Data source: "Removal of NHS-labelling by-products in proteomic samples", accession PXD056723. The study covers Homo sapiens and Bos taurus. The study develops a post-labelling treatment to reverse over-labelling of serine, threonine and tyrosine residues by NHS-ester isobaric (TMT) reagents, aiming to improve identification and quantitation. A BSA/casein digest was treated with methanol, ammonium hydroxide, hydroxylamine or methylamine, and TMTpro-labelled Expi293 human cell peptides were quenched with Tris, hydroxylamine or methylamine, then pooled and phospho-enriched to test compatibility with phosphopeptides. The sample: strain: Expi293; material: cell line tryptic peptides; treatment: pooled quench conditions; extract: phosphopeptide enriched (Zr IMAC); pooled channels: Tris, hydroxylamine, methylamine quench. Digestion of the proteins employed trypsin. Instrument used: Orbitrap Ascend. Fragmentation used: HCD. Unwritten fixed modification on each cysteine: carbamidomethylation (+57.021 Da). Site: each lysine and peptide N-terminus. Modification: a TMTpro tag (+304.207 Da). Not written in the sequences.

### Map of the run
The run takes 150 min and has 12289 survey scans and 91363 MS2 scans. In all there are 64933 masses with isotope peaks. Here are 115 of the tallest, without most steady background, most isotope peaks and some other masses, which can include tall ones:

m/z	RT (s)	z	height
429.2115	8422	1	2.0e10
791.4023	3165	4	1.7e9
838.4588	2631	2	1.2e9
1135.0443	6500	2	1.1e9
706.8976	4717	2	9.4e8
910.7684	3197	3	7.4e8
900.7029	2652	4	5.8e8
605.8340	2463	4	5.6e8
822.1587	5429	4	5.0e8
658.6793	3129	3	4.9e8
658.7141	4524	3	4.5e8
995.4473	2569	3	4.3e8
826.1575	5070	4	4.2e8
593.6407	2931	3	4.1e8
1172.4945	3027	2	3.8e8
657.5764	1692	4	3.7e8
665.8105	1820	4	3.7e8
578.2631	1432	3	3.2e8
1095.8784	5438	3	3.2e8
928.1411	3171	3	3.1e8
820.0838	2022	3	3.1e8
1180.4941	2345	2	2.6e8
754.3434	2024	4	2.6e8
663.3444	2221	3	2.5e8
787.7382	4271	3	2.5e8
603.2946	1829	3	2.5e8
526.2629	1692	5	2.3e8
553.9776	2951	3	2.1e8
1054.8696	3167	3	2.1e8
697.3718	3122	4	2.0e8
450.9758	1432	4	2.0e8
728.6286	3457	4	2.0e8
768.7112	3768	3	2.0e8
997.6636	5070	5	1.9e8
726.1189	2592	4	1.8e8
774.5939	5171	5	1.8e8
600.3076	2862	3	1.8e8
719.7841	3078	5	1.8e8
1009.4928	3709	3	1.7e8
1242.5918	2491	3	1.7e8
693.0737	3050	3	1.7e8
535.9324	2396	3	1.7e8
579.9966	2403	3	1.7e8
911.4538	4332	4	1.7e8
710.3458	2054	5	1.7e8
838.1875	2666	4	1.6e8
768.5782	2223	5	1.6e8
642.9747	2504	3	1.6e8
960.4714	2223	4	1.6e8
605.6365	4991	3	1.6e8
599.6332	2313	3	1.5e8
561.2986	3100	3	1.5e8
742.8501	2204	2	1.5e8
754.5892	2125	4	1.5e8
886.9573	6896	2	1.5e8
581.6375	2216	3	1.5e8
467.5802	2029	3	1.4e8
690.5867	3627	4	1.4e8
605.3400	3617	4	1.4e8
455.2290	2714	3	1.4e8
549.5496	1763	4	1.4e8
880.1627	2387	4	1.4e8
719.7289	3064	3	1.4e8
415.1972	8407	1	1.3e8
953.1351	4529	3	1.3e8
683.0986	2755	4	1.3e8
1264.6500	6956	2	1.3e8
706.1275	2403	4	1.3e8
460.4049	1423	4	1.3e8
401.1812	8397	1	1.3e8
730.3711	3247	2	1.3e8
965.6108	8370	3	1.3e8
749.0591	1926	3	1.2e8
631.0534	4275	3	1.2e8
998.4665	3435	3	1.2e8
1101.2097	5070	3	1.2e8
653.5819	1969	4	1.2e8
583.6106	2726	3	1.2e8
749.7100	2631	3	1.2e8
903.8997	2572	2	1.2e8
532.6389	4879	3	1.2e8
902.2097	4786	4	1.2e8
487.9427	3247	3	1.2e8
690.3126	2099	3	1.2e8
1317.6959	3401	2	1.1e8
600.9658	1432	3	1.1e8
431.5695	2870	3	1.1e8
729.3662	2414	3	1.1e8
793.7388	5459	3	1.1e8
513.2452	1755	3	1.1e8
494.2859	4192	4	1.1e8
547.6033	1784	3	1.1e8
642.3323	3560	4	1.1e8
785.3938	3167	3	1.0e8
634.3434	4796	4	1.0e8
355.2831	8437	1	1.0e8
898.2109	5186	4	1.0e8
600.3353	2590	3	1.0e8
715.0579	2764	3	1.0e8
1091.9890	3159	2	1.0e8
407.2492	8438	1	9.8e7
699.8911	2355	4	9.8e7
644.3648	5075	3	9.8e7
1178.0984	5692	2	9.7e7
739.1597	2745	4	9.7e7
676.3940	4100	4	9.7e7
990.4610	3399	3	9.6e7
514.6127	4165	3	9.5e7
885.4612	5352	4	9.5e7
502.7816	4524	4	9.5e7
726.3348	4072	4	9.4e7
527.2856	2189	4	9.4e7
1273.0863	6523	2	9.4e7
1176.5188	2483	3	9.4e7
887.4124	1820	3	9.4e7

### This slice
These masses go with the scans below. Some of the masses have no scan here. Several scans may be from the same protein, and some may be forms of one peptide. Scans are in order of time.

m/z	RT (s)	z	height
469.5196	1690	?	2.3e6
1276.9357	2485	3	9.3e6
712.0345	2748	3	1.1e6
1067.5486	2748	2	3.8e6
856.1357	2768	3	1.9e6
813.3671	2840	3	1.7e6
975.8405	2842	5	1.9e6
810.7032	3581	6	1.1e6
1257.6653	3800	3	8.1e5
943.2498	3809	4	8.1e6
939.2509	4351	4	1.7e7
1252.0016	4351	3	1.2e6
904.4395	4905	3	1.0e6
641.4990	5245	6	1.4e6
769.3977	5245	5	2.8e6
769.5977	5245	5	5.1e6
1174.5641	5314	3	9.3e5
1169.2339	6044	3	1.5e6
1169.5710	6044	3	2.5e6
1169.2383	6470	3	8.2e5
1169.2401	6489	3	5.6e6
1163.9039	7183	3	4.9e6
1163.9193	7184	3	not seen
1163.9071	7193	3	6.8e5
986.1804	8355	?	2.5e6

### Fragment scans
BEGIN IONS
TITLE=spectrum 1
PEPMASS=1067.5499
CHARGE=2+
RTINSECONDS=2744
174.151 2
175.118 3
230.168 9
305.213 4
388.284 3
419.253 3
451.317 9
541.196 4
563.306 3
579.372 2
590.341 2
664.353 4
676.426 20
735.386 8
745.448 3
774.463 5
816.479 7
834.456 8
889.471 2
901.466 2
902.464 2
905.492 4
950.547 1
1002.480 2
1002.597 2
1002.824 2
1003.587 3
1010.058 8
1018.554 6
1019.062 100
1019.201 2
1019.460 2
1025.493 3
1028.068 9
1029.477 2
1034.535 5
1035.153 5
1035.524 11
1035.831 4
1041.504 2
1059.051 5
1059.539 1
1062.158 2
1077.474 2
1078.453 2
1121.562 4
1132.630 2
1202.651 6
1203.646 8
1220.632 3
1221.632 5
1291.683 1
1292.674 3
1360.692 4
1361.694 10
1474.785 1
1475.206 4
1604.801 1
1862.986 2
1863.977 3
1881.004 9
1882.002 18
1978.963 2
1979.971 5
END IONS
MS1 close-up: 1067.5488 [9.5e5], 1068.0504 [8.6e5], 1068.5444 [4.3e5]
Call: NGSTAVAESVAS(ph)PQK (99%)
Protein: TP53-binding protein 1 (TP53BP1, Q12888)
Identified fragments:
* 305.213 = tag ion
* 419.253 = b1
* 451.317 = y1
* 563.306 = b3
* 579.372 = y2
* 664.353 = b4
* 676.426 = y3
* 735.386 = b5
* 745.448 = y4-H3PO4
* 816.479 = y5-H3PO4
* 834.456 = b6
* 905.492 = b7
* 1018.554 = precursor-H3PO4^2
* 1034.535 = b8
* 1121.562 = b9
* 1202.651 = y9-H3PO4
* 1203.646 = y9-H3PO4 13C
* 1220.632 = b10
* 1221.632 = b10 13C
* 1360.692 = b12-H3PO4

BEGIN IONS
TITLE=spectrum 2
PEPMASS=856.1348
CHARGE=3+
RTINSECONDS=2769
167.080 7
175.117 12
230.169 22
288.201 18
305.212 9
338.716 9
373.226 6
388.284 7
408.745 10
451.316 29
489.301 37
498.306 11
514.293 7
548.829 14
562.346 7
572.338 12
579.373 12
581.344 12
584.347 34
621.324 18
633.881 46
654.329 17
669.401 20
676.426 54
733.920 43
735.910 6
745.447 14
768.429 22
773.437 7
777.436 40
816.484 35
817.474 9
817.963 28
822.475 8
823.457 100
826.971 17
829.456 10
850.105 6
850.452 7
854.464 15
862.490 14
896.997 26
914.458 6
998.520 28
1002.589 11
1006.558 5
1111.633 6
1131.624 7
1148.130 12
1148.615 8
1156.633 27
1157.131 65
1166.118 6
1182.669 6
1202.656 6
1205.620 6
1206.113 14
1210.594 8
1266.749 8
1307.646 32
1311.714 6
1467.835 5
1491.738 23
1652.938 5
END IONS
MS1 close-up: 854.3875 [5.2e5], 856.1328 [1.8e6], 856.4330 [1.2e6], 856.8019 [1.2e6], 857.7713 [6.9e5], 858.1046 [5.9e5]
Against scan 1, this peptide measures about 432.30 Da heavier. Recurring here: that scan's y1, y2 and y3. Shifted by that mass: scan 1's b6 to 1266.749 (b7 here), b10 to 1652.938 (b11 here).
Call: KNGSTAVAESVAS(ph)PQK (99%)
Protein: TP53-binding protein 1 (TP53BP1, Q12888)
Identified fragments:
* 305.212 = tag ion
* 338.716 = y3^2
* 373.226 = y4-H3PO4^2
* 408.745 = y5-H3PO4^2
* 451.316 = y1
* 489.301 = b4-H2O^2
* 498.306 = b4^2
* 548.829 = b5^2
* 562.346 = y2-NH3
* 579.373 = y2
* 584.347 = b6^2
* 633.881 = b7^2
* 669.401 = b8^2
* 676.426 = y3
* 733.920 = b9^2
* 745.447 = y4-H3PO4
* 768.429 = b10-H2O^2
* 777.436 = b10^2
* 816.484 = y5-H3PO4
* 817.963 = b11-H2O^2
* 826.971 = b11^2
* 850.452 = precursor-NH3^3
* 862.490 = b12^2
* 896.997 = b13-H3PO4^2
* 914.458 = y5
* 1002.589 = y7-H3PO4
* 1131.624 = y8-H3PO4
* 1202.656 = y9-H3PO4
* 1266.749 = b7
* 1652.938 = b11

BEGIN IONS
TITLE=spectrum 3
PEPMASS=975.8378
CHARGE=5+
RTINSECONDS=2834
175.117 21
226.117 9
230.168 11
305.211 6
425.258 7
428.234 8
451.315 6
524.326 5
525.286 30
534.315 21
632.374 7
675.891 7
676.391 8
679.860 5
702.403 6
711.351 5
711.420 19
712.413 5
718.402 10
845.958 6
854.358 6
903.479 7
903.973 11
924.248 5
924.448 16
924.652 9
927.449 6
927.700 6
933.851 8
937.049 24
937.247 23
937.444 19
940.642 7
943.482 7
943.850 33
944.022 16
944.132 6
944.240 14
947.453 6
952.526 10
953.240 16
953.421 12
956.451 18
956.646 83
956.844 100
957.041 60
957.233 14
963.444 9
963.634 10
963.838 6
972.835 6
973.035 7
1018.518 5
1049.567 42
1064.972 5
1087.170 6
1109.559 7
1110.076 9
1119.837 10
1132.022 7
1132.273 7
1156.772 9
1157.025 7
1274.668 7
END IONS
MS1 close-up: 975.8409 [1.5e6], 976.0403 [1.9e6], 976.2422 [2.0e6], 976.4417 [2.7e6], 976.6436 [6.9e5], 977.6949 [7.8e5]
Call: GSGEKPVSAPGDDTES(ph)LHS(ph)QGEEEFDM(ox)PQPPHGHVLHR (70%); GSGEKPVSAPGDDT(ph)ESLHS(ph)QGEEEFDM(ox)PQPPHGHVLHR (10%); GSGEKPVSAPGDDT(ph)ES(ph)LHSQGEEEFDM(ox)PQPPHGHVLHR (5%); something else (15%)
Protein: TP53-binding protein 1 (TP53BP1, Q12888)
Identified fragments, taking the likeliest candidate:
* 175.117 = y1
* 226.117 = internal APG
* 305.211 = tag ion
* 425.258 = y3
* 428.234 = y7^2
* 524.326 = y4
* 525.286 = y9^2
* 534.315 = b5^2
* 632.374 = b7^2
* 675.891 = b8^2
* 676.391 = b8^2 13C
* 702.403 = b9-H2O^2
* 711.351 = y12^2
* 718.402 = y6
* 845.958 = b12^2
* 903.479 = b13^2
* 903.973 = b13^2 13C
* 1018.518 = b15^2
* 1049.567 = y9
* 1109.559 = b17-H3PO4^2
* 1274.668 = y11

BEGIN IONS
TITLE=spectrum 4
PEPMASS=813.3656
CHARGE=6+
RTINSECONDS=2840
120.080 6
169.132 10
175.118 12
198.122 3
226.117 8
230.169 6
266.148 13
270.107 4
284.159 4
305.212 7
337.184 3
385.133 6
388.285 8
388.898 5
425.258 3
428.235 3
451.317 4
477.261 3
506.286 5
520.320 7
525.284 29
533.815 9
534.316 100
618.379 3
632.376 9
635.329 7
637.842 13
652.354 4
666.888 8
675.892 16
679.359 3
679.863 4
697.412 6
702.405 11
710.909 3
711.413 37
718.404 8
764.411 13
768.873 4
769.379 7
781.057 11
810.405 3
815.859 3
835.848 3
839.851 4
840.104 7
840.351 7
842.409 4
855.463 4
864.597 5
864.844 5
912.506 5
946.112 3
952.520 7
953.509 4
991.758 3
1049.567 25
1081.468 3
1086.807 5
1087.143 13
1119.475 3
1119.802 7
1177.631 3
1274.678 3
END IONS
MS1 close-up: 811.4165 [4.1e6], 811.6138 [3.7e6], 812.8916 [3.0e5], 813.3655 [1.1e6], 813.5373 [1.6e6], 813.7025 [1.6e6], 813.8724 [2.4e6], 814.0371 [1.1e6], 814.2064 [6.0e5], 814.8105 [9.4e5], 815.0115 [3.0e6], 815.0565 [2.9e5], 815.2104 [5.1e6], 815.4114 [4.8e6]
Call: GSGEKPVSAPGDDTES(ph)LHS(ph)QGEEEFDM(ox)PQPPHGHVLHR (25%); GSGEKPVS(ph)APGDDTESLHS(ph)QGEEEFDM(ox)PQPPHGHVLHR (20%); GSGEKPVS(ph)APGDDTES(ph)LHSQGEEEFDM(ox)PQPPHGHVLHR (20%); GSGEKPVSAPGDDT(ph)ESLHS(ph)QGEEEFDM(ox)PQPPHGHVLHR (10%); something else (25%)
Protein: TP53-binding protein 1 (TP53BP1, Q12888), if the peptide is right
Identified fragments, taking the likeliest candidate:
* 120.080 = imm F
* 175.118 = y1
* 198.122 = internal PQ-CO
* 226.117 = internal PQ
* 266.148 = internal PVS-H2O
* 270.107 = internal PGD
* 284.159 = internal PVS
* 305.212 = tag ion
* 385.133 = internal PGDD
* 425.258 = y3
* 428.235 = y7^2
* 506.286 = b3
* 525.284 = y9^2
* 534.316 = b5^2
* 632.376 = b7^2
* 635.329 = b4
* 637.842 = y11^2
* 666.888 = b8-H2O^2
* 675.892 = b8^2
* 702.405 = b9-H2O^2
* 711.413 = b9^2
* 718.404 = y6
* 768.873 = y13^2
* 769.379 = y13^2 13C
* 810.405 = y14-CH4SO^2
* 842.409 = y14^2
* 855.463 = y7
* 952.520 = y8
* 1049.567 = y9
* 1177.631 = y10
* 1274.678 = y11

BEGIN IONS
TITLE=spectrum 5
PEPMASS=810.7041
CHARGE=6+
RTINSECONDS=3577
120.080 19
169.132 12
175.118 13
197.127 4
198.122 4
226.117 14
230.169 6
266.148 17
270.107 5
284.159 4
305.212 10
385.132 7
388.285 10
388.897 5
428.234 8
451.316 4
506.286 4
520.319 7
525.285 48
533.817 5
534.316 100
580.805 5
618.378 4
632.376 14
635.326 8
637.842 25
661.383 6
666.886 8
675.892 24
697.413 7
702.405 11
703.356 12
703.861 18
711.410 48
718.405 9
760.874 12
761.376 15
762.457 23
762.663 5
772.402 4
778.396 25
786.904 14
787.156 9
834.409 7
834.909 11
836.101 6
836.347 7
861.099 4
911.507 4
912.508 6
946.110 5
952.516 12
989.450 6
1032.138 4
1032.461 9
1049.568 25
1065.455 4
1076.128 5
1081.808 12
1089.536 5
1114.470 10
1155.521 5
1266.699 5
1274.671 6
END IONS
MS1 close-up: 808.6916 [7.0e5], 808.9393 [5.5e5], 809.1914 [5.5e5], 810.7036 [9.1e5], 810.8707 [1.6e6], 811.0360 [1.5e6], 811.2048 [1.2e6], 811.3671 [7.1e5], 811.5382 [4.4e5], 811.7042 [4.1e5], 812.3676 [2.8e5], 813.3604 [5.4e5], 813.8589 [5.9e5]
Call: GSGEKPVSAPGDDTES(ph)LHS(ph)QGEEEFDMPQPPHGHVLHR (30%); GSGEKPVSAPGDDT(ph)ESLHS(ph)QGEEEFDMPQPPHGHVLHR (15%); GSGEKPVS(ph)APGDDTESLHS(ph)QGEEEFDMPQPPHGHVLHR (15%); GSGEKPVS(ph)APGDDTES(ph)LHSQGEEEFDMPQPPHGHVLHR (15%); something else (25%)
Protein: TP53-binding protein 1 (TP53BP1, Q12888), if the peptide is right
Identified fragments, taking the likeliest candidate:
* 120.080 = imm F
* 169.132 = internal PV-CO
* 175.118 = y1
* 197.127 = internal PV
* 198.122 = internal PQ-CO
* 226.117 = internal PQ
* 266.148 = internal PVS-H2O
* 270.107 = internal PGD
* 284.159 = internal PVS
* 305.212 = tag ion
* 385.132 = internal PGDD
* 428.234 = y7^2
* 506.286 = b3
* 525.285 = y9^2
* 534.316 = b5^2
* 580.805 = y10-NH3^2
* 632.376 = b7^2
* 635.326 = b4
* 637.842 = y11^2
* 661.383 = y5
* 666.886 = b8-H2O^2
* 675.892 = b8^2
* 702.405 = b9-H2O^2
* 703.356 = y12^2
* 703.861 = y12^2 13C
* 711.410 = b9^2
* 718.405 = y6
* 760.874 = y13^2
* 761.376 = y13^2 13C
* 834.409 = y14^2
* 834.909 = y14^2 13C
* 952.516 = y8
* 1049.568 = y9
* 1274.671 = y11

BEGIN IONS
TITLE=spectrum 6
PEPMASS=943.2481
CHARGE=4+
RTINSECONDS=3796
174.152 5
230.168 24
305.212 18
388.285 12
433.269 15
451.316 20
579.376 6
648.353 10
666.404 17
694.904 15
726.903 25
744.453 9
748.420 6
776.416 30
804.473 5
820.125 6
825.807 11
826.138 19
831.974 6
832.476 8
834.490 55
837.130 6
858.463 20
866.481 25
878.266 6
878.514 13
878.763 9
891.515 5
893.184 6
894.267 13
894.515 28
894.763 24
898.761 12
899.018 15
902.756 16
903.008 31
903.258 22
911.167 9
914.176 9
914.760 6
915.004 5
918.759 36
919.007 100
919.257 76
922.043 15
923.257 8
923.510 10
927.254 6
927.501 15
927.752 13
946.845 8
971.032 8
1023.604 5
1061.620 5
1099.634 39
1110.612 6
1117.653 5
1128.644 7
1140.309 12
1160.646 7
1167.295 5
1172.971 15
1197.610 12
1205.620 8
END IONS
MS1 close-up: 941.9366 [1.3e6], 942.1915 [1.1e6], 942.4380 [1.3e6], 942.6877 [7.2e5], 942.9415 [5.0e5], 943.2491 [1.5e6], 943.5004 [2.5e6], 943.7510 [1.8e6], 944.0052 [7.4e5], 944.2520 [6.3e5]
Call: QSQQPM(ox)KPIS(ph)PVKDPVS(ph)PASQK (99%)
Protein: TP53-binding protein 1 (TP53BP1, Q12888)
Identified fragments:
* 305.212 = tag ion
* 433.269 = b1
* 451.316 = y1
* 579.376 = y2
* 648.353 = b3
* 666.404 = y3
* 726.903 = b7^2
* 744.453 = internal PVKD
* 748.420 = a4
* 776.416 = b4
* 820.125 = b13^3
* 831.974 = b9^2
* 832.476 = b9^2 13C
* 834.490 = y5
* 858.463 = b14^3
* 866.481 = b10-H3PO4^2
* 915.004 = b11-H3PO4^2
* 918.759 = precursor-H3PO4^4
* 919.007 = precursor-H3PO4^4 13C
* 919.257 = precursor-H3PO4^4 13C2
* 922.043 = y12-H3PO4^2
* 927.254 = precursor-CH4SO^4
* 927.501 = precursor-CH4SO^4 13C
* 927.752 = precursor-CH4SO^4 13C2
* 971.032 = y12^2
* 1099.634 = y8-H3PO4
* 1110.612 = y15-H3PO4^2
* 1197.610 = y8

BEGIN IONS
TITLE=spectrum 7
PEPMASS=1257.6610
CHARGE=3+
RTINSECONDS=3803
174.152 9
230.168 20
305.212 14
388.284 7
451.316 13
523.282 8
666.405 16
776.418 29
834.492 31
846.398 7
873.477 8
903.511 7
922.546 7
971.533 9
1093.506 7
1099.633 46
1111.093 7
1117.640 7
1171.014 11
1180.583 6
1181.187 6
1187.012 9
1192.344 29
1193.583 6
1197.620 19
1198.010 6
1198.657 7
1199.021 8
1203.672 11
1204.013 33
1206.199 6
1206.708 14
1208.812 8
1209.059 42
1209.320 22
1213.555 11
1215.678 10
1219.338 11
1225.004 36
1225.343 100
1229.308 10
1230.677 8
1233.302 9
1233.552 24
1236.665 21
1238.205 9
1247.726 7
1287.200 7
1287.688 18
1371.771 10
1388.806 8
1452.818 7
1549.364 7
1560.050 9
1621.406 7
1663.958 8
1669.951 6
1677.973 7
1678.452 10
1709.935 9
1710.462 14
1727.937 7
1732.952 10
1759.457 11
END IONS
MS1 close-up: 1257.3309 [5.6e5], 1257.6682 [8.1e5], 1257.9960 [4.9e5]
Call: QSQQPM(ox)KPIS(ph)PVKDPVS(ph)PASQK as its M+1 isotope (90%)
Protein: TP53-binding protein 1 (TP53BP1, Q12888)
Identified fragments:
* 305.212 = tag ion
* 451.316 = y1
* 666.405 = y3
* 776.418 = b4
* 834.492 = y5
* 873.477 = b5
* 903.511 = y6-H3PO4
* 1099.633 = y8-H3PO4
* 1111.093 = y14^2
* 1180.583 = y8-NH3
* 1197.620 = y8
* 1238.205 = b14-H3PO4^2
* 1287.200 = b14^2
* 1388.806 = b7-CH4SO
* 1452.818 = b7
* 1727.937 = y10-NH3

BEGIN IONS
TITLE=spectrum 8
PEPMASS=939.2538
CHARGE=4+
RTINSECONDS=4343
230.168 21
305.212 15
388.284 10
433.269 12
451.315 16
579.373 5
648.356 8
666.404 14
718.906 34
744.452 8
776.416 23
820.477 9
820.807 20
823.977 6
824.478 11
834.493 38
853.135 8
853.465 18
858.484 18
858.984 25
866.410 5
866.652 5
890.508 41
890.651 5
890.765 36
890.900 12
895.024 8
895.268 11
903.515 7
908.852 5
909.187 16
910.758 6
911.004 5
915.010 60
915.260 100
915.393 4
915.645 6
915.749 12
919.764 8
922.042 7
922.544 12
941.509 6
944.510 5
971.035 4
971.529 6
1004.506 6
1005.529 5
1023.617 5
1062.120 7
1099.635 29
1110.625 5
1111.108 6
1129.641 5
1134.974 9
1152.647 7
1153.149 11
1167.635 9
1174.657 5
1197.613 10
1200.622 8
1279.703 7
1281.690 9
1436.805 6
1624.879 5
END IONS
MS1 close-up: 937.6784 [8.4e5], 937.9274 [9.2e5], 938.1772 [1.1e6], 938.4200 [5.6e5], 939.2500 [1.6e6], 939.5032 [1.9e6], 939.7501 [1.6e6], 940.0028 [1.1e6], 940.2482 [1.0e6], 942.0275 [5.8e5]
Against scan 6, the neutral mass is about 15.98 Da lighter. Shared peaks include that scan's b3, b4, y1, y2, y3, y5, y8 and y12^2. Moved by the same mass, divided by the ion's charge: that scan's b7^2 to 718.906, b9^2 to 823.977, b14^3 to 853.135.
Call: QSQQPMKPIS(ph)PVKDPVS(ph)PASQK (99%)
Protein: TP53-binding protein 1 (TP53BP1, Q12888)
Identified fragments:
* 305.212 = tag ion
* 433.269 = b1
* 451.315 = y1
* 579.373 = y2
* 648.356 = b3
* 666.404 = y3
* 718.906 = b7^2
* 744.452 = internal PVKD
* 776.416 = b4
* 823.977 = b9^2
* 824.478 = b9^2 13C
* 834.493 = y5
* 853.135 = b14^3
* 853.465 = b14^3 13C
* 858.484 = b10-H3PO4^2
* 858.984 = b10-H3PO4^2 13C
* 903.515 = y6-H3PO4
* 922.042 = y12-H3PO4^2
* 922.544 = y12-H3PO4^2 13C
* 971.035 = y12^2
* 971.529 = y12^2 13C
* 1004.506 = b6
* 1005.529 = b12^2
* 1099.635 = y8-H3PO4
* 1197.613 = y8
* 1436.805 = b7

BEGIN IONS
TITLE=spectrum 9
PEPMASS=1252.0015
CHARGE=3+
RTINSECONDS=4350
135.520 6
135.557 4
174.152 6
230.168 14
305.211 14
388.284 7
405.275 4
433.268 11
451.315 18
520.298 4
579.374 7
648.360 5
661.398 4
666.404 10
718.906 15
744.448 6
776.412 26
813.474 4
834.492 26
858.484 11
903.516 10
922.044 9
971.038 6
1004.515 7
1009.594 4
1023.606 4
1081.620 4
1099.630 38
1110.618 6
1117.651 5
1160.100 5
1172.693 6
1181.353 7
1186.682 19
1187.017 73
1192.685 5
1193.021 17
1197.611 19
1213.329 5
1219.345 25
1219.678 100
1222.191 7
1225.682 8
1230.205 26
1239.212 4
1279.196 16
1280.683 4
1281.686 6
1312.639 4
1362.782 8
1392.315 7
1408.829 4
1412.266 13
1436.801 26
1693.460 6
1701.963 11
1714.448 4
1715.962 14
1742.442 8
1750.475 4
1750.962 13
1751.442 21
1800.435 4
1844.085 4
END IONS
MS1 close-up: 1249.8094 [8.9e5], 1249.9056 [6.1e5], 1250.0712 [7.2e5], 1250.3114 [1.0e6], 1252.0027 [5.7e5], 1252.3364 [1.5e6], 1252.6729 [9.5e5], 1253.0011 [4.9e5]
Same neutral mass as scan 8, in a different charge state and at about the same time. The peaks in common include scan 8's b7, b7^2, y1, y2, y3, y5, y8 and y12^2.
Call: QSQQPMKPIS(ph)PVKDPVS(ph)PASQK (99%)
Protein: TP53-binding protein 1 (TP53BP1, Q12888)
Identified fragments:
* 305.211 = tag ion
* 405.275 = a1
* 433.268 = b1
* 451.315 = y1
* 520.298 = b2
* 579.374 = y2
* 648.360 = b3
* 661.398 = internal PMK
* 666.404 = y3
* 718.906 = b7^2
* 744.448 = internal PVKD
* 776.412 = b4
* 834.492 = y5
* 858.484 = b10-H3PO4^2
* 903.516 = y6-H3PO4
* 922.044 = y12-H3PO4^2
* 971.038 = y12^2
* 1004.515 = b6
* 1099.630 = y8-H3PO4
* 1110.618 = y15-H3PO4^2
* 1172.693 = b13-H3PO4^2
* 1197.611 = y8
* 1219.345 = precursor-H3PO4^3
* 1219.678 = precursor-H3PO4^3 13C
* 1230.205 = b14-H3PO4^2
* 1279.196 = b14^2
* 1312.639 = y9
* 1436.801 = b7
* 1715.962 = b10-H3PO4

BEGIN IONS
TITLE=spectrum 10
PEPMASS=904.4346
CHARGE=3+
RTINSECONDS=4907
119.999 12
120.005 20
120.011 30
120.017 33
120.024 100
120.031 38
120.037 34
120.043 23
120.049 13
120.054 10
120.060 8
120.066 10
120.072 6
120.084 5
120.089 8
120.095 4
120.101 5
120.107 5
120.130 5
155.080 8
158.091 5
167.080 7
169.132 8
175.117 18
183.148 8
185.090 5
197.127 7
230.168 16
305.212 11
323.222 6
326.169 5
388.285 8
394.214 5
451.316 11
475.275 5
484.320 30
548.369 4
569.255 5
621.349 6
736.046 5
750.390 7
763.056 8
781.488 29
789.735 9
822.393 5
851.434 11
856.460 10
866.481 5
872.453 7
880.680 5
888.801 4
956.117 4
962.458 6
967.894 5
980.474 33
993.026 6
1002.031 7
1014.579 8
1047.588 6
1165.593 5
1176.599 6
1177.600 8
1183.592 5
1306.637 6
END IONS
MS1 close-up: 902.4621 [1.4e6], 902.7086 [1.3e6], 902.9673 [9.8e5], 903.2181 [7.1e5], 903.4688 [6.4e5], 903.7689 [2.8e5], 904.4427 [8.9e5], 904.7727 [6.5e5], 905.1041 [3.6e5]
Call: SGTAETEPVEQDS(ph)SQPSLPLVR (50%); SGTAETEPVEQDSS(ph)QPSLPLVR (40%)
Protein: TP53-binding protein 1 (TP53BP1, Q12888)
Identified fragments, taking the likeliest candidate:
* 158.091 = y1-NH3
* 175.117 = y1
* 305.212 = tag ion
* 484.320 = y4
* 621.349 = b4
* 750.390 = b5
* 781.488 = y7
* 851.434 = b6
* 980.474 = b7
* 1176.599 = b9
* 1177.600 = b9 13C

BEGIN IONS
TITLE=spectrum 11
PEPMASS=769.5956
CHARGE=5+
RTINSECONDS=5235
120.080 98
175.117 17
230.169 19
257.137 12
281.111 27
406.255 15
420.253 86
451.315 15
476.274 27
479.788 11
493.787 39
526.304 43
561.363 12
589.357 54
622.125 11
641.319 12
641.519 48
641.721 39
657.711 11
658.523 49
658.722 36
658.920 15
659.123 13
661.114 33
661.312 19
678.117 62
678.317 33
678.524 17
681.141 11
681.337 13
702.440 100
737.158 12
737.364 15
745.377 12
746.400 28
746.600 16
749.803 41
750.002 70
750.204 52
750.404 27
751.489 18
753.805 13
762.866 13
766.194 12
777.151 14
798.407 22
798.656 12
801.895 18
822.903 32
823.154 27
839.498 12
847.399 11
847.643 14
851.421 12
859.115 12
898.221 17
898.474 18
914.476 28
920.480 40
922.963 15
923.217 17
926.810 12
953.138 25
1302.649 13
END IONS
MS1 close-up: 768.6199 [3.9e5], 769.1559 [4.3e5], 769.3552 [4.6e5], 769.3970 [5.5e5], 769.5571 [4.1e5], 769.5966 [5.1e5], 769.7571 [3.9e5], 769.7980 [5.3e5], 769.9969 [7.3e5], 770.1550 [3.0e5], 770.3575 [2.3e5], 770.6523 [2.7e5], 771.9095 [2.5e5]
Call: GNLLHFPSS(ph)QGEEEKEKLEGDHTIR as its M+1 isotope (45%); GNLLHFPS(ph)SQGEEEKEKLEGDHTIR as its M+1 isotope (40%); something else (15%)
Protein: TP53-binding protein 1 (TP53BP1, Q12888)
Identified fragments, taking the likeliest candidate:
* 120.080 = imm F
* 175.117 = y1
* 420.253 = b5^2
* 476.274 = b2
* 493.787 = b6^2
* 526.304 = y4
* 561.363 = a3
* 589.357 = b3
* 702.440 = b4
* 749.803 = precursor-H3PO4^5
* 750.002 = precursor-H3PO4^5 13C
* 750.204 = precursor-H3PO4^5 13C2
* 750.404 = precursor-H3PO4^5 13C3
* 839.498 = b5
* 953.138 = y19^3

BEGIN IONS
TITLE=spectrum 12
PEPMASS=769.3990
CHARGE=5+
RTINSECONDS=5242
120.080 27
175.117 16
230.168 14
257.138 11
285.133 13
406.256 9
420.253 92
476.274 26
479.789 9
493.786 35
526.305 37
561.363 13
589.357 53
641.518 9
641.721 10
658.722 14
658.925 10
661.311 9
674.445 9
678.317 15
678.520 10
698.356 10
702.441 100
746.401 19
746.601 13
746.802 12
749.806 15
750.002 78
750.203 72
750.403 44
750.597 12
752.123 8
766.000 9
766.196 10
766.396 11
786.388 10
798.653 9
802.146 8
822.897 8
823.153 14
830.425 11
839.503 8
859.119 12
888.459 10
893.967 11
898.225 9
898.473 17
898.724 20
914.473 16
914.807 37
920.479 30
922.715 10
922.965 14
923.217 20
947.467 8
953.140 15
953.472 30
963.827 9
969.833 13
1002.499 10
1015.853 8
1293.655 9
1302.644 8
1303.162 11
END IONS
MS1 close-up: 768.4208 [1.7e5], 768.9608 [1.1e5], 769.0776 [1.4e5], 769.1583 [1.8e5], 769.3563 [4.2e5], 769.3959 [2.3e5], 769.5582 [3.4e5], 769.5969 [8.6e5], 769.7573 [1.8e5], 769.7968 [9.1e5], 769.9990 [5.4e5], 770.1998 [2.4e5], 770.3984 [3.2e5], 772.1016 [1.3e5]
Call: GNLLHFPS(ph)SQGEEEKEKLEGDHTIR (45%); GNLLHFPSS(ph)QGEEEKEKLEGDHTIR (45%)
Protein: TP53-binding protein 1 (TP53BP1, Q12888)
Identified fragments, taking the likeliest candidate:
* 120.080 = imm F
* 175.117 = y1
* 420.253 = b5^2
* 476.274 = b2
* 493.786 = b6^2
* 526.305 = y4
* 561.363 = a3
* 589.357 = b3
* 674.445 = a4
* 698.356 = y6
* 702.441 = b4
* 749.806 = precursor-H3PO4^5
* 839.503 = b5
* 953.140 = y19^3
* 953.472 = y19^3 13C

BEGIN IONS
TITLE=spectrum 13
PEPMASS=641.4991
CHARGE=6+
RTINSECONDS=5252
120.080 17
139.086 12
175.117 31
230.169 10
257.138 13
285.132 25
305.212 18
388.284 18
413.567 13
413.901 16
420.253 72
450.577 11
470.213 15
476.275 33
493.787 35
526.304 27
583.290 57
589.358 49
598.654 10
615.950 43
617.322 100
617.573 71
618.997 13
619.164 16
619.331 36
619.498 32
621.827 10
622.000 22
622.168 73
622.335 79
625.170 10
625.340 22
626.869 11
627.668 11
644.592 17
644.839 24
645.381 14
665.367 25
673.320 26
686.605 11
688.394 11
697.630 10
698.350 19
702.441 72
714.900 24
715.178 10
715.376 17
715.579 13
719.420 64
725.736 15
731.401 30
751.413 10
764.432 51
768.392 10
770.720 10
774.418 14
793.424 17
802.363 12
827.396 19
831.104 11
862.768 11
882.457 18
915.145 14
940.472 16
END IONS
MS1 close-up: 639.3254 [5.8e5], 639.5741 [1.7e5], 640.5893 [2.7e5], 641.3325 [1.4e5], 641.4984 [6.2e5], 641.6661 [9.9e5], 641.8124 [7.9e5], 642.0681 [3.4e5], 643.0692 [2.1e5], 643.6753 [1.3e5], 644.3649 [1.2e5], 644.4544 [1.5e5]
Call: GNLLHFPS(ph)SQGEEEKEKLEGDHTIR as its M+1 isotope (55%); GNLLHFPSS(ph)QGEEEKEKLEGDHTIR as its M+1 isotope (45%)
Protein: TP53-binding protein 1 (TP53BP1, Q12888)
Identified fragments, taking the likeliest candidate:
* 120.080 = imm F
* 175.117 = y1
* 305.212 = tag ion
* 420.253 = b5^2
* 476.275 = b2
* 493.787 = b6^2
* 526.304 = y4
* 589.358 = b3
* 645.381 = y11^3
* 688.394 = y12^3
* 698.350 = y6
* 702.441 = b4
* 731.401 = y13^3
* 751.413 = y10^2
* 774.418 = y14^3
* 793.424 = y15^3
* 827.396 = y7
* 940.472 = y8

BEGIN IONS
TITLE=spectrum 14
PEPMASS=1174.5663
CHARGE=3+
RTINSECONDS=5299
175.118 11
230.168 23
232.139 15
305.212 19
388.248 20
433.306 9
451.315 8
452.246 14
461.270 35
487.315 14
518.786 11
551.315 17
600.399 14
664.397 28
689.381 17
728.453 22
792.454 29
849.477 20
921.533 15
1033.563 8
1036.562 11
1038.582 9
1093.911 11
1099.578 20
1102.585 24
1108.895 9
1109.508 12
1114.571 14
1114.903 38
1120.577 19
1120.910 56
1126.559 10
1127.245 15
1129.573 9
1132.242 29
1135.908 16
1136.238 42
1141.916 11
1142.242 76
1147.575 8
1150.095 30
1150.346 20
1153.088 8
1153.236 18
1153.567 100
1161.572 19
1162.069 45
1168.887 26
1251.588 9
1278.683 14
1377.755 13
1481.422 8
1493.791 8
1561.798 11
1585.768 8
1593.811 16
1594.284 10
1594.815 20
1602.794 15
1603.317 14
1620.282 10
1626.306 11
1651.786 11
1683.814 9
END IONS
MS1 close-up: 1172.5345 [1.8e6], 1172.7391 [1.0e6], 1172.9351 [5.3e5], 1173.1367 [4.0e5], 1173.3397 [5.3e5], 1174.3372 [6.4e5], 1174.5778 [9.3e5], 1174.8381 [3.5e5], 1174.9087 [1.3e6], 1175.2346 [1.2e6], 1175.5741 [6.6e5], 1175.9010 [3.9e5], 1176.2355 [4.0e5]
Call: M(ox)VIQGPSS(ph)PQGEAM(ox)VTDVLEDQKEGR (95%)
Protein: TP53-binding protein 1 (TP53BP1, Q12888)
Identified fragments:
* 175.118 = y1
* 232.139 = y2
* 305.212 = tag ion
* 452.246 = b1
* 461.270 = y5^2
* 487.315 = b2-CH4SO
* 518.786 = y6^2
* 551.315 = b2
* 600.399 = b3-CH4SO
* 664.397 = b3
* 689.381 = y9^2
* 728.453 = b4-CH4SO
* 792.454 = b4
* 849.477 = b5
* 921.533 = y5
* 1033.563 = b7
* 1036.562 = y6
* 1102.585 = b8-H3PO4
* 1129.573 = y18-CH4SO^2
* 1141.916 = precursor-H3PO4^3
* 1153.236 = precursor-CH4SO^3
* 1161.572 = y18^2
* 1162.069 = y18^2 13C
* 1168.887 = precursor-NH3^3
* 1278.683 = y8
* 1377.755 = y9

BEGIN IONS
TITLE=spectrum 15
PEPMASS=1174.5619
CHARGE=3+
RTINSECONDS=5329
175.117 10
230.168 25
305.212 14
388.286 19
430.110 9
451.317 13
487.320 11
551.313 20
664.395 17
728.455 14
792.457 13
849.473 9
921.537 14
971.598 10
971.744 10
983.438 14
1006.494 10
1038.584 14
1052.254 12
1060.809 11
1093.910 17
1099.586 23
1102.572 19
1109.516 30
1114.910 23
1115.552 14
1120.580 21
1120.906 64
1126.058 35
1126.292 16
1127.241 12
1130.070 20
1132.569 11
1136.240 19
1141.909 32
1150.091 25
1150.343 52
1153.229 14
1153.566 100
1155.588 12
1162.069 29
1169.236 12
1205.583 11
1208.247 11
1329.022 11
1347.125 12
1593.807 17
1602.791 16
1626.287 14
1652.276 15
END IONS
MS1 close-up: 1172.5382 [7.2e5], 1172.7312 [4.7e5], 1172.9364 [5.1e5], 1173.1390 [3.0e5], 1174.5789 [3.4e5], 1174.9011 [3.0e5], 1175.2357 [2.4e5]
Call: M(ox)VIQGPSS(ph)PQGEAM(ox)VTDVLEDQKEGR (45%); M(ox)VIQGPSSPQGEAM(ox)VT(ph)DVLEDQKEGR (30%); M(ox)VIQGPS(ph)SPQGEAM(ox)VTDVLEDQKEGR (15%)
Protein: TP53-binding protein 1 (TP53BP1, Q12888)
Identified fragments, taking the likeliest candidate:
* 175.117 = y1
* 305.212 = tag ion
* 551.313 = b2
* 664.395 = b3
* 728.455 = b4-CH4SO
* 792.457 = b4
* 849.473 = b5
* 921.537 = y5
* 1102.572 = b8-H3PO4
* 1141.909 = precursor-H3PO4^3
* 1153.229 = precursor-CH4SO^3

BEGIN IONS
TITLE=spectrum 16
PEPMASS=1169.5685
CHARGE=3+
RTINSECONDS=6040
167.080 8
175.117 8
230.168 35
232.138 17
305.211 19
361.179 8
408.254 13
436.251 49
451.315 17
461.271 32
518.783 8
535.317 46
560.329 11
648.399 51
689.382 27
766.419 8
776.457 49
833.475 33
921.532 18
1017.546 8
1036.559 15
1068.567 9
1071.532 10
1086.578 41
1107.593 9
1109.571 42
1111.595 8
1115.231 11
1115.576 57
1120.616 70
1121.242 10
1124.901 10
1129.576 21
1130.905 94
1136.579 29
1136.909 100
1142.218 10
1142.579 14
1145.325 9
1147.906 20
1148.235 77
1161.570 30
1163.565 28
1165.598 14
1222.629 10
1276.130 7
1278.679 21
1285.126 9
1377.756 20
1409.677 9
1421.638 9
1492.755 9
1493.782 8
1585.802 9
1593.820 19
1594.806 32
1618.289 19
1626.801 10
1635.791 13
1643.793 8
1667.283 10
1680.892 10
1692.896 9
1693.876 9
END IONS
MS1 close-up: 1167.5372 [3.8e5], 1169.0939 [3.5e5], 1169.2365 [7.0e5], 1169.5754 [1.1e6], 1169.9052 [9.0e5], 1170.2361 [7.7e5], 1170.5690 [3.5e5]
Call: MVIQGPSS(ph)PQGEAM(ox)VTDVLEDQKEGR as its M+1 isotope (90%); MVIQGPS(ph)SPQGEAM(ox)VTDVLEDQKEGR as its M+1 isotope (5%)
Protein: TP53-binding protein 1 (TP53BP1, Q12888)
Identified fragments, taking the likeliest candidate:
* 175.117 = y1
* 232.138 = y2
* 305.211 = tag ion
* 361.179 = y3
* 408.254 = a1
* 436.251 = b1
* 461.271 = y5^2
* 518.783 = y6^2
* 535.317 = b2
* 648.399 = b3
* 689.382 = y9^2
* 776.457 = b4
* 833.475 = b5
* 921.532 = y5
* 1036.559 = y6
* 1086.578 = b8-H3PO4
* 1129.576 = y18-CH4SO^2
* 1136.579 = precursor-H3PO4^3
* 1136.909 = precursor-H3PO4^3 13C
* 1147.906 = precursor-CH4SO^3
* 1148.235 = precursor-CH4SO^3 13C
* 1161.570 = y18^2
* 1163.565 = precursor-NH3^3
* 1165.598 = y7
* 1278.679 = y8
* 1377.756 = y9
* 1409.677 = b10
* 1593.820 = y11
* 1692.896 = y12

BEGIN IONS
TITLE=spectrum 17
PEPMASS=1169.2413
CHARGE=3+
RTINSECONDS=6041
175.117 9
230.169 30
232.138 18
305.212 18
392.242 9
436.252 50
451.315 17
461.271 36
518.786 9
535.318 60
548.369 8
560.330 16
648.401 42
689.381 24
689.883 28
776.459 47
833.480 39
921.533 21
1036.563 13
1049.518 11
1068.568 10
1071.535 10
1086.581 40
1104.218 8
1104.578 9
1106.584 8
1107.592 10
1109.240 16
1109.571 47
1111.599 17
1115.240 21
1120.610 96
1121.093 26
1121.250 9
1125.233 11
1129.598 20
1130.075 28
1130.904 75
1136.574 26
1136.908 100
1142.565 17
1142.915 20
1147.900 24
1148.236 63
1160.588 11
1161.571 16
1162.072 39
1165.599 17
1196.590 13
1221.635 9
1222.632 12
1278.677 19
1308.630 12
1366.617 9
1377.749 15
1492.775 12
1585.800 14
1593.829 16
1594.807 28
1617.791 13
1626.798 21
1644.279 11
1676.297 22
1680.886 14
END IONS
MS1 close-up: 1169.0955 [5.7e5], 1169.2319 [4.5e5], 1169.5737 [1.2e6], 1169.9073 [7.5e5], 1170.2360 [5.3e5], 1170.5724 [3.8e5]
Against scan 14, this peptide measures about 15.97 Da lighter. Recurring here: that scan's y5, y5^2, y6, y6^2, y8, y9, y9^2 and y18^2.
Call: MVIQGPSS(ph)PQGEAM(ox)VTDVLEDQKEGR (75%); MVIQGPS(ph)SPQGEAM(ox)VTDVLEDQKEGR (20%)
Protein: TP53-binding protein 1 (TP53BP1, Q12888)
Identified fragments, taking the likeliest candidate:
* 175.117 = y1
* 232.138 = y2
* 305.212 = tag ion
* 436.252 = b1
* 461.271 = y5^2
* 518.786 = y6^2
* 535.318 = b2
* 648.401 = b3
* 689.381 = y9^2
* 689.883 = y9^2 13C
* 776.459 = b4
* 833.480 = b5
* 921.533 = y5
* 1036.563 = y6
* 1086.581 = b8-H3PO4
* 1136.574 = precursor-H3PO4^3
* 1136.908 = precursor-H3PO4^3 13C
* 1147.900 = precursor-CH4SO^3
* 1148.236 = precursor-CH4SO^3 13C
* 1161.571 = y18^2
* 1162.072 = y18^2 13C
* 1165.599 = y7
* 1278.677 = y8
* 1377.749 = y9
* 1492.775 = y10
* 1593.829 = y11

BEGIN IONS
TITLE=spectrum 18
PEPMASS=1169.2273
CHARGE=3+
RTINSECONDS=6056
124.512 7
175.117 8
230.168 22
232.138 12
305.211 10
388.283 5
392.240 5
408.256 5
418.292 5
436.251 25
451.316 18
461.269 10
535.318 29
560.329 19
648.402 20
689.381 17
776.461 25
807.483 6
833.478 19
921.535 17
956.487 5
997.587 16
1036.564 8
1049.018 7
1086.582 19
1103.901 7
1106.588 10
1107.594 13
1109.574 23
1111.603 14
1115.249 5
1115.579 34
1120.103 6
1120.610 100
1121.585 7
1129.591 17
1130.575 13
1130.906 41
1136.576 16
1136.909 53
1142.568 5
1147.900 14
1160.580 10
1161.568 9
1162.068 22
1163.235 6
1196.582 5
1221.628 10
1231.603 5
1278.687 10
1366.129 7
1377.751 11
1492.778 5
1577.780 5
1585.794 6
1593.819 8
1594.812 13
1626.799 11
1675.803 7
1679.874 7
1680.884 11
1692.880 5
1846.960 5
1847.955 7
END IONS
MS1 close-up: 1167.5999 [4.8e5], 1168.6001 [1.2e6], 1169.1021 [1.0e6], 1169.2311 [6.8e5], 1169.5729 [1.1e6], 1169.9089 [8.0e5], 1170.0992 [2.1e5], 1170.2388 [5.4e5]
Compared with scan 14, the neutral mass is about 16.02 Da lighter. Recurring here: that scan's y2, y5, y5^2, y6, y8, y9, y9^2 and y18^2. Moved by the same mass: scan 14's b5 to 833.478.
Call: MVIQGPSS(ph)PQGEAM(ox)VTDVLEDQKEGR (80%); MVIQGPS(ph)SPQGEAM(ox)VTDVLEDQKEGR (20%)
Protein: TP53-binding protein 1 (TP53BP1, Q12888)
Identified fragments, taking the likeliest candidate:
* 175.117 = y1
* 232.138 = y2
* 305.211 = tag ion
* 408.256 = a1
* 436.251 = b1
* 461.269 = y5^2
* 535.318 = b2
* 648.402 = b3
* 689.381 = y9^2
* 776.461 = b4
* 833.478 = b5
* 921.535 = y5
* 1036.564 = y6
* 1049.018 = y16^2
* 1086.582 = b8-H3PO4
* 1136.576 = precursor-H3PO4^3
* 1136.909 = precursor-H3PO4^3 13C
* 1147.900 = precursor-CH4SO^3
* 1161.568 = y18^2
* 1162.068 = y18^2 13C
* 1163.235 = precursor-H2O^3
* 1278.687 = y8
* 1377.751 = y9
* 1492.778 = y10
* 1593.819 = y11
* 1594.812 = y11 13C
* 1692.880 = y12
* 1846.960 = y14-CH4SO
* 1847.955 = y14-CH4SO 13C

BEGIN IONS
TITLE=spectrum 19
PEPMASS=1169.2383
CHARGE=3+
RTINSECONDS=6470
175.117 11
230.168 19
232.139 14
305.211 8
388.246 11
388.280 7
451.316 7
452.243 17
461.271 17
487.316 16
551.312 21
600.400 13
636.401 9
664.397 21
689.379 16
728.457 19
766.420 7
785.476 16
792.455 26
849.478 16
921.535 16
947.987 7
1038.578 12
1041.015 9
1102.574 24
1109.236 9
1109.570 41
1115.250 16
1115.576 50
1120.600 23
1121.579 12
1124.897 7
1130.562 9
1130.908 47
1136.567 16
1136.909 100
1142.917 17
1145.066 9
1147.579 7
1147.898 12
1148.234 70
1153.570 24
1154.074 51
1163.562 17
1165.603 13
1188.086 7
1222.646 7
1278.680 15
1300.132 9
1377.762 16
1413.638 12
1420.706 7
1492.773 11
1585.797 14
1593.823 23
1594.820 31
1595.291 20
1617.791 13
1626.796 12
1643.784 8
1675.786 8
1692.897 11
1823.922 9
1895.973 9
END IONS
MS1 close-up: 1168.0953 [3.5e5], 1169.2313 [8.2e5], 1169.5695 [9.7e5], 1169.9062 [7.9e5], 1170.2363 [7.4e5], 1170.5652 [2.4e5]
Compared with scan 14, the neutral mass is about 15.98 Da lighter. Recurring here: scan 14's b5, y1, y2, y5, y5^2, y8, y9 and y9^2. Moved by the same mass, divided by the ion's charge: that scan's y18^2 to 1153.570.
Call: M(ox)VIQGPSS(ph)PQGEAMVTDVLEDQKEGR (95%)
Protein: TP53-binding protein 1 (TP53BP1, Q12888)
Identified fragments:
* 175.117 = y1
* 232.139 = y2
* 305.211 = tag ion
* 452.243 = b1
* 461.271 = y5^2
* 487.316 = b2-CH4SO
* 551.312 = b2
* 600.400 = b3-CH4SO
* 636.401 = a3
* 664.397 = b3
* 689.379 = y9^2
* 728.457 = b4-CH4SO
* 785.476 = b5-CH4SO
* 792.455 = b4
* 849.478 = b5
* 921.535 = y5
* 947.987 = y14^2
* 1041.015 = y16^2
* 1102.574 = b8-H3PO4
* 1136.567 = precursor-H3PO4^3
* 1145.066 = y18-NH3^2
* 1147.579 = y7-H2O
* 1147.898 = precursor-CH4SO^3
* 1153.570 = y18^2
* 1154.074 = y18^2 13C
* 1163.562 = precursor-NH3^3
* 1165.603 = y7
* 1188.086 = y19-H3PO4^2
* 1278.680 = y8
* 1377.762 = y9
* 1492.773 = y10
* 1593.823 = y11
* 1594.820 = y11 13C
* 1692.897 = y12
* 1823.922 = y13

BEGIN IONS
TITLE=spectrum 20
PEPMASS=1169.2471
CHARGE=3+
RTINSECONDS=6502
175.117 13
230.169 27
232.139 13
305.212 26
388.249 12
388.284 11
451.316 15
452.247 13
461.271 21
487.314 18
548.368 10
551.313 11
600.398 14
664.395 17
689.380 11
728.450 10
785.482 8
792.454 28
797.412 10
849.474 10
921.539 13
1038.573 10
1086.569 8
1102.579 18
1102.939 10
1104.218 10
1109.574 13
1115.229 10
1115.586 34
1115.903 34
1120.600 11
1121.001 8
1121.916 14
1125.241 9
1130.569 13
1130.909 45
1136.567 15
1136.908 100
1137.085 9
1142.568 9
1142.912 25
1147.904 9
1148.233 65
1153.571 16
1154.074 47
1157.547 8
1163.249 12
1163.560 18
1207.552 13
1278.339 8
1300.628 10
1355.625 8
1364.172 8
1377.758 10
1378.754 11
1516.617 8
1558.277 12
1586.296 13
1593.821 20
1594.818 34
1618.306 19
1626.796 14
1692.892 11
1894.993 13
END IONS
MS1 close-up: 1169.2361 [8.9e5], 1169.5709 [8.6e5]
Same precursor as scan 19. The peaks in common include scan 19's y2, y5, y5^2, y9, y9^2, y11, y12 and y18^2.
Call: M(ox)VIQGPSS(ph)PQGEAMVTDVLEDQKEGR (75%); M(ox)VIQGPS(ph)SPQGEAMVTDVLEDQKEGR (15%)
Protein: TP53-binding protein 1 (TP53BP1, Q12888)
Identified fragments, taking the likeliest candidate:
* 175.117 = y1
* 232.139 = y2
* 305.212 = tag ion
* 452.247 = b1
* 461.271 = y5^2
* 487.314 = b2-CH4SO
* 551.313 = b2
* 600.398 = b3-CH4SO
* 664.395 = b3
* 689.380 = y9^2
* 785.482 = b5-CH4SO
* 792.454 = b4
* 797.412 = y11^2
* 849.474 = b5
* 921.539 = y5
* 1102.579 = b8-H3PO4
* 1136.567 = precursor-H3PO4^3
* 1147.904 = precursor-CH4SO^3
* 1153.571 = y18^2
* 1163.560 = precursor-NH3^3
* 1377.758 = y9
* 1378.754 = y9 13C
* 1593.821 = y11
* 1594.818 = y11 13C
* 1692.892 = y12

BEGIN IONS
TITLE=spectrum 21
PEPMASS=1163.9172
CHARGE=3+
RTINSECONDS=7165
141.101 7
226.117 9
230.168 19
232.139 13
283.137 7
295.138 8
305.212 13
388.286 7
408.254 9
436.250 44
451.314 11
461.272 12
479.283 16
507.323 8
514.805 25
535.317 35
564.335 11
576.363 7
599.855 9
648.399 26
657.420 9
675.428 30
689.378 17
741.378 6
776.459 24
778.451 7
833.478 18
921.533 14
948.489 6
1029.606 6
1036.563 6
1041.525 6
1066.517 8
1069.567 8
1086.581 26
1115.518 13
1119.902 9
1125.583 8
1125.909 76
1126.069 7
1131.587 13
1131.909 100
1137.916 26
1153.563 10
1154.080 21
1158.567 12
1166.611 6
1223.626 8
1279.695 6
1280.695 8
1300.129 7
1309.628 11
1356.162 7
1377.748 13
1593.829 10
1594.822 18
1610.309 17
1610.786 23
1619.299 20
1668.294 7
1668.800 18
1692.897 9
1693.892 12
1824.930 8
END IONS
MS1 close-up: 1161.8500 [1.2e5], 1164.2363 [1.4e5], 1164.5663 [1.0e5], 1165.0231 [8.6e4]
Relative to scan 19, this peptide measures about 15.96 Da lighter. Recurring here: scan 19's y2, y5, y5^2, y9, y9^2, y11, y12 and y18^2.
Call: MVIQGPSS(ph)PQGEAMVTDVLEDQKEGR (75%); MVIQGPS(ph)SPQGEAMVTDVLEDQKEGR (15%)
Protein: TP53-binding protein 1 (TP53BP1, Q12888)
Identified fragments, taking the likeliest candidate:
* 232.139 = y2
* 283.137 = internal QGP
* 305.212 = tag ion
* 408.254 = a1
* 436.250 = b1
* 461.272 = y5^2
* 507.323 = a2
* 535.317 = b2
* 648.399 = b3
* 689.378 = y9^2
* 776.459 = b4
* 833.478 = b5
* 921.533 = y5
* 1036.563 = y6
* 1086.581 = b8-H3PO4
* 1153.563 = y18^2
* 1377.748 = y9
* 1593.829 = y11
* 1594.822 = y11 13C
* 1692.897 = y12
* 1693.892 = y12 13C

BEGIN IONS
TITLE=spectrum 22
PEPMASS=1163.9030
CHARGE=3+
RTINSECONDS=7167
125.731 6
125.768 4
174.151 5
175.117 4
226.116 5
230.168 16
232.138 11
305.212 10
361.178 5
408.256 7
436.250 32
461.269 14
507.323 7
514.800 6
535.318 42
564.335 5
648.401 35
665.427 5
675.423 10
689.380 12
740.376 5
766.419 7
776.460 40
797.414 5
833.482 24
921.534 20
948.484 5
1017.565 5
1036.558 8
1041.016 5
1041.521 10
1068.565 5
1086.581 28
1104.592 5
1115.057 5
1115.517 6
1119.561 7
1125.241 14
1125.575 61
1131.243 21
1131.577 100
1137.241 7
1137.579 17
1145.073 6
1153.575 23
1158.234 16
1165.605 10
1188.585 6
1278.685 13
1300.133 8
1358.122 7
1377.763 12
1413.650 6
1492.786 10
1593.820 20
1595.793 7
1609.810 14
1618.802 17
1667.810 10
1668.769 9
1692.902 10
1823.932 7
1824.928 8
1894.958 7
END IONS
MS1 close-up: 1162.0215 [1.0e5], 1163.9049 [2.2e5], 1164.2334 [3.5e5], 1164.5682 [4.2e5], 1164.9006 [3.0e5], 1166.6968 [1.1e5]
Against scan 19, the neutral mass is about 16.01 Da lighter. Shared peaks include scan 19's y9, y9^2, y10, y11, y12, y13, y16^2 and y18^2. Moved by the same mass: that scan's b2 to 535.318, b3 to 648.401, b4 to 776.460, b5 to 833.482.
Call: MVIQGPSS(ph)PQGEAMVTDVLEDQKEGR (98%)
Protein: TP53-binding protein 1 (TP53BP1, Q12888)
Identified fragments:
* 175.117 = y1
* 226.116 = internal PQ
* 232.138 = y2
* 305.212 = tag ion
* 361.178 = y3
* 408.256 = a1
* 436.250 = b1
* 461.269 = y5^2
* 507.323 = a2
* 535.318 = b2
* 648.401 = b3
* 689.380 = y9^2
* 776.460 = b4
* 797.414 = y11^2
* 833.482 = b5
* 921.534 = y5
* 1017.565 = b7
* 1036.558 = y6
* 1041.016 = y16^2
* 1041.521 = y16^2 13C
* 1086.581 = b8-H3PO4
* 1131.243 = precursor-H3PO4^3
* 1145.073 = y18-NH3^2
* 1153.575 = y18^2
* 1158.234 = precursor-NH3^3
* 1165.605 = y7
* 1278.685 = y8
* 1377.763 = y9
* 1492.786 = y10
* 1593.820 = y11
* 1692.902 = y12
* 1823.932 = y13
* 1824.928 = y13 13C
* 1894.958 = y14

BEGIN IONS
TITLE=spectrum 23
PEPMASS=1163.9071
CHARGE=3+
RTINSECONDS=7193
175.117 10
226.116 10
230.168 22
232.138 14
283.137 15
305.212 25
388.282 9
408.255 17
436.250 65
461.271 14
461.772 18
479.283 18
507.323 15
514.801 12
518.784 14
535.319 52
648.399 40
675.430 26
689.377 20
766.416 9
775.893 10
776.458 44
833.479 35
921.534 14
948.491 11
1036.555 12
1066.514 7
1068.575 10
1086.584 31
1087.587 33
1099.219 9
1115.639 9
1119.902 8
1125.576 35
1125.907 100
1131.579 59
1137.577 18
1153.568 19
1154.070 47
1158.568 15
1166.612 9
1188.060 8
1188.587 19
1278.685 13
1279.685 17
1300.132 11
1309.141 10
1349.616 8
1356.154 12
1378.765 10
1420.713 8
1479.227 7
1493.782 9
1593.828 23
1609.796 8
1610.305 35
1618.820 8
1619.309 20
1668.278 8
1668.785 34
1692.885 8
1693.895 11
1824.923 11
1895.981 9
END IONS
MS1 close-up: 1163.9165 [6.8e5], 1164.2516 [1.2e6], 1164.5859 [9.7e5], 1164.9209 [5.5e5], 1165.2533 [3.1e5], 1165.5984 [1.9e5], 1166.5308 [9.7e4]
The same precursor as scan 22 and at about the same time. Shared peaks include scan 22's y5, y5^2, y6, y8, y9^2, y11, y12 and y18^2.
Call: MVIQGPSS(ph)PQGEAMVTDVLEDQKEGR (80%); MVIQGPS(ph)SPQGEAMVTDVLEDQKEGR (20%)
Protein: TP53-binding protein 1 (TP53BP1, Q12888)
Identified fragments, taking the likeliest candidate:
* 175.117 = y1
* 232.138 = y2
* 283.137 = internal QGP
* 305.212 = tag ion
* 408.255 = a1
* 436.250 = b1
* 461.271 = y5^2
* 507.323 = a2
* 518.784 = y6^2
* 535.319 = b2
* 648.399 = b3
* 689.377 = y9^2
* 776.458 = b4
* 833.479 = b5
* 921.534 = y5
* 1036.555 = y6
* 1086.584 = b8-H3PO4
* 1087.587 = b8-H3PO4 13C
* 1153.568 = y18^2
* 1154.070 = y18^2 13C
* 1278.685 = y8
* 1279.685 = y8 13C
* 1593.828 = y11
* 1692.885 = y12
* 1693.895 = y12 13C

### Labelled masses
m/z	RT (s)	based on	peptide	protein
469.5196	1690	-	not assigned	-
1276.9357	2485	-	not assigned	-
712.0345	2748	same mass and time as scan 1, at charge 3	NGSTAVAESVAS(ph)PQK	TP53BP1
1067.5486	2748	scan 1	NGSTAVAESVAS(ph)PQK	TP53BP1
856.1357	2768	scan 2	KNGSTAVAESVAS(ph)PQK	TP53BP1
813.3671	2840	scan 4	GSGEKPVSAPGDDTES(ph)LHS(ph)QGEEEFDM(ox)PQPPHGHVLHR (only a guess)	TP53BP1, if the peptide is right
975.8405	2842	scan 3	GSGEKPVSAPGDDTES(ph)LHS(ph)QGEEEFDM(ox)PQPPHGHVLHR (site uncertain)	TP53BP1
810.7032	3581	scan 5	GSGEKPVSAPGDDTES(ph)LHS(ph)QGEEEFDMPQPPHGHVLHR (only a guess)	TP53BP1, if the peptide is right
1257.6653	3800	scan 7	QSQQPM(ox)KPIS(ph)PVKDPVS(ph)PASQK as its M+1 isotope	TP53BP1
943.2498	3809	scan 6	QSQQPM(ox)KPIS(ph)PVKDPVS(ph)PASQK	TP53BP1
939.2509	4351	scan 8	QSQQPMKPIS(ph)PVKDPVS(ph)PASQK	TP53BP1
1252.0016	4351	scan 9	QSQQPMKPIS(ph)PVKDPVS(ph)PASQK	TP53BP1
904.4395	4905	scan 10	SGTAETEPVEQDS(ph)SQPSLPLVR (site uncertain)	TP53BP1
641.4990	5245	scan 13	GNLLHFPS(ph)SQGEEEKEKLEGDHTIR as its M+1 isotope (site uncertain)	TP53BP1
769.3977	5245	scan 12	GNLLHFPS(ph)SQGEEEKEKLEGDHTIR (site uncertain)	TP53BP1
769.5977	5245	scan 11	GNLLHFPSS(ph)QGEEEKEKLEGDHTIR as its M+1 isotope (site uncertain)	TP53BP1
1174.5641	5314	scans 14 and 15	M(ox)VIQGPSS(ph)PQGEAM(ox)VTDVLEDQKEGR	TP53BP1
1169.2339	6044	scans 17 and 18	MVIQGPSS(ph)PQGEAM(ox)VTDVLEDQKEGR (site uncertain)	TP53BP1
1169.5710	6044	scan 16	MVIQGPSS(ph)PQGEAM(ox)VTDVLEDQKEGR as its M+1 isotope (site uncertain)	TP53BP1
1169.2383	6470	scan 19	M(ox)VIQGPSS(ph)PQGEAMVTDVLEDQKEGR	TP53BP1
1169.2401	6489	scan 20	M(ox)VIQGPSS(ph)PQGEAMVTDVLEDQKEGR (site uncertain)	TP53BP1
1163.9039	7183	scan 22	MVIQGPSS(ph)PQGEAMVTDVLEDQKEGR	TP53BP1
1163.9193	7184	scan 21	MVIQGPSS(ph)PQGEAMVTDVLEDQKEGR (site uncertain)	TP53BP1
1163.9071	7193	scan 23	MVIQGPSS(ph)PQGEAMVTDVLEDQKEGR (site uncertain)	TP53BP1
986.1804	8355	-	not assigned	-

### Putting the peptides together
- Scans 1, 2, 3, 6, 7, 8, 9, 10, 11, 12, 13, 14, 15, 16, 17, 18, 19, 20, 21, 22 and 23: 7 peptides of TP53-binding protein 1 (TP53BP1, Q12888). These scans cover residues 818-839, 1016-1031, 1060-1132 and 1201-1238 of its 1972 residues. Scans 4 and 5 may belong here too.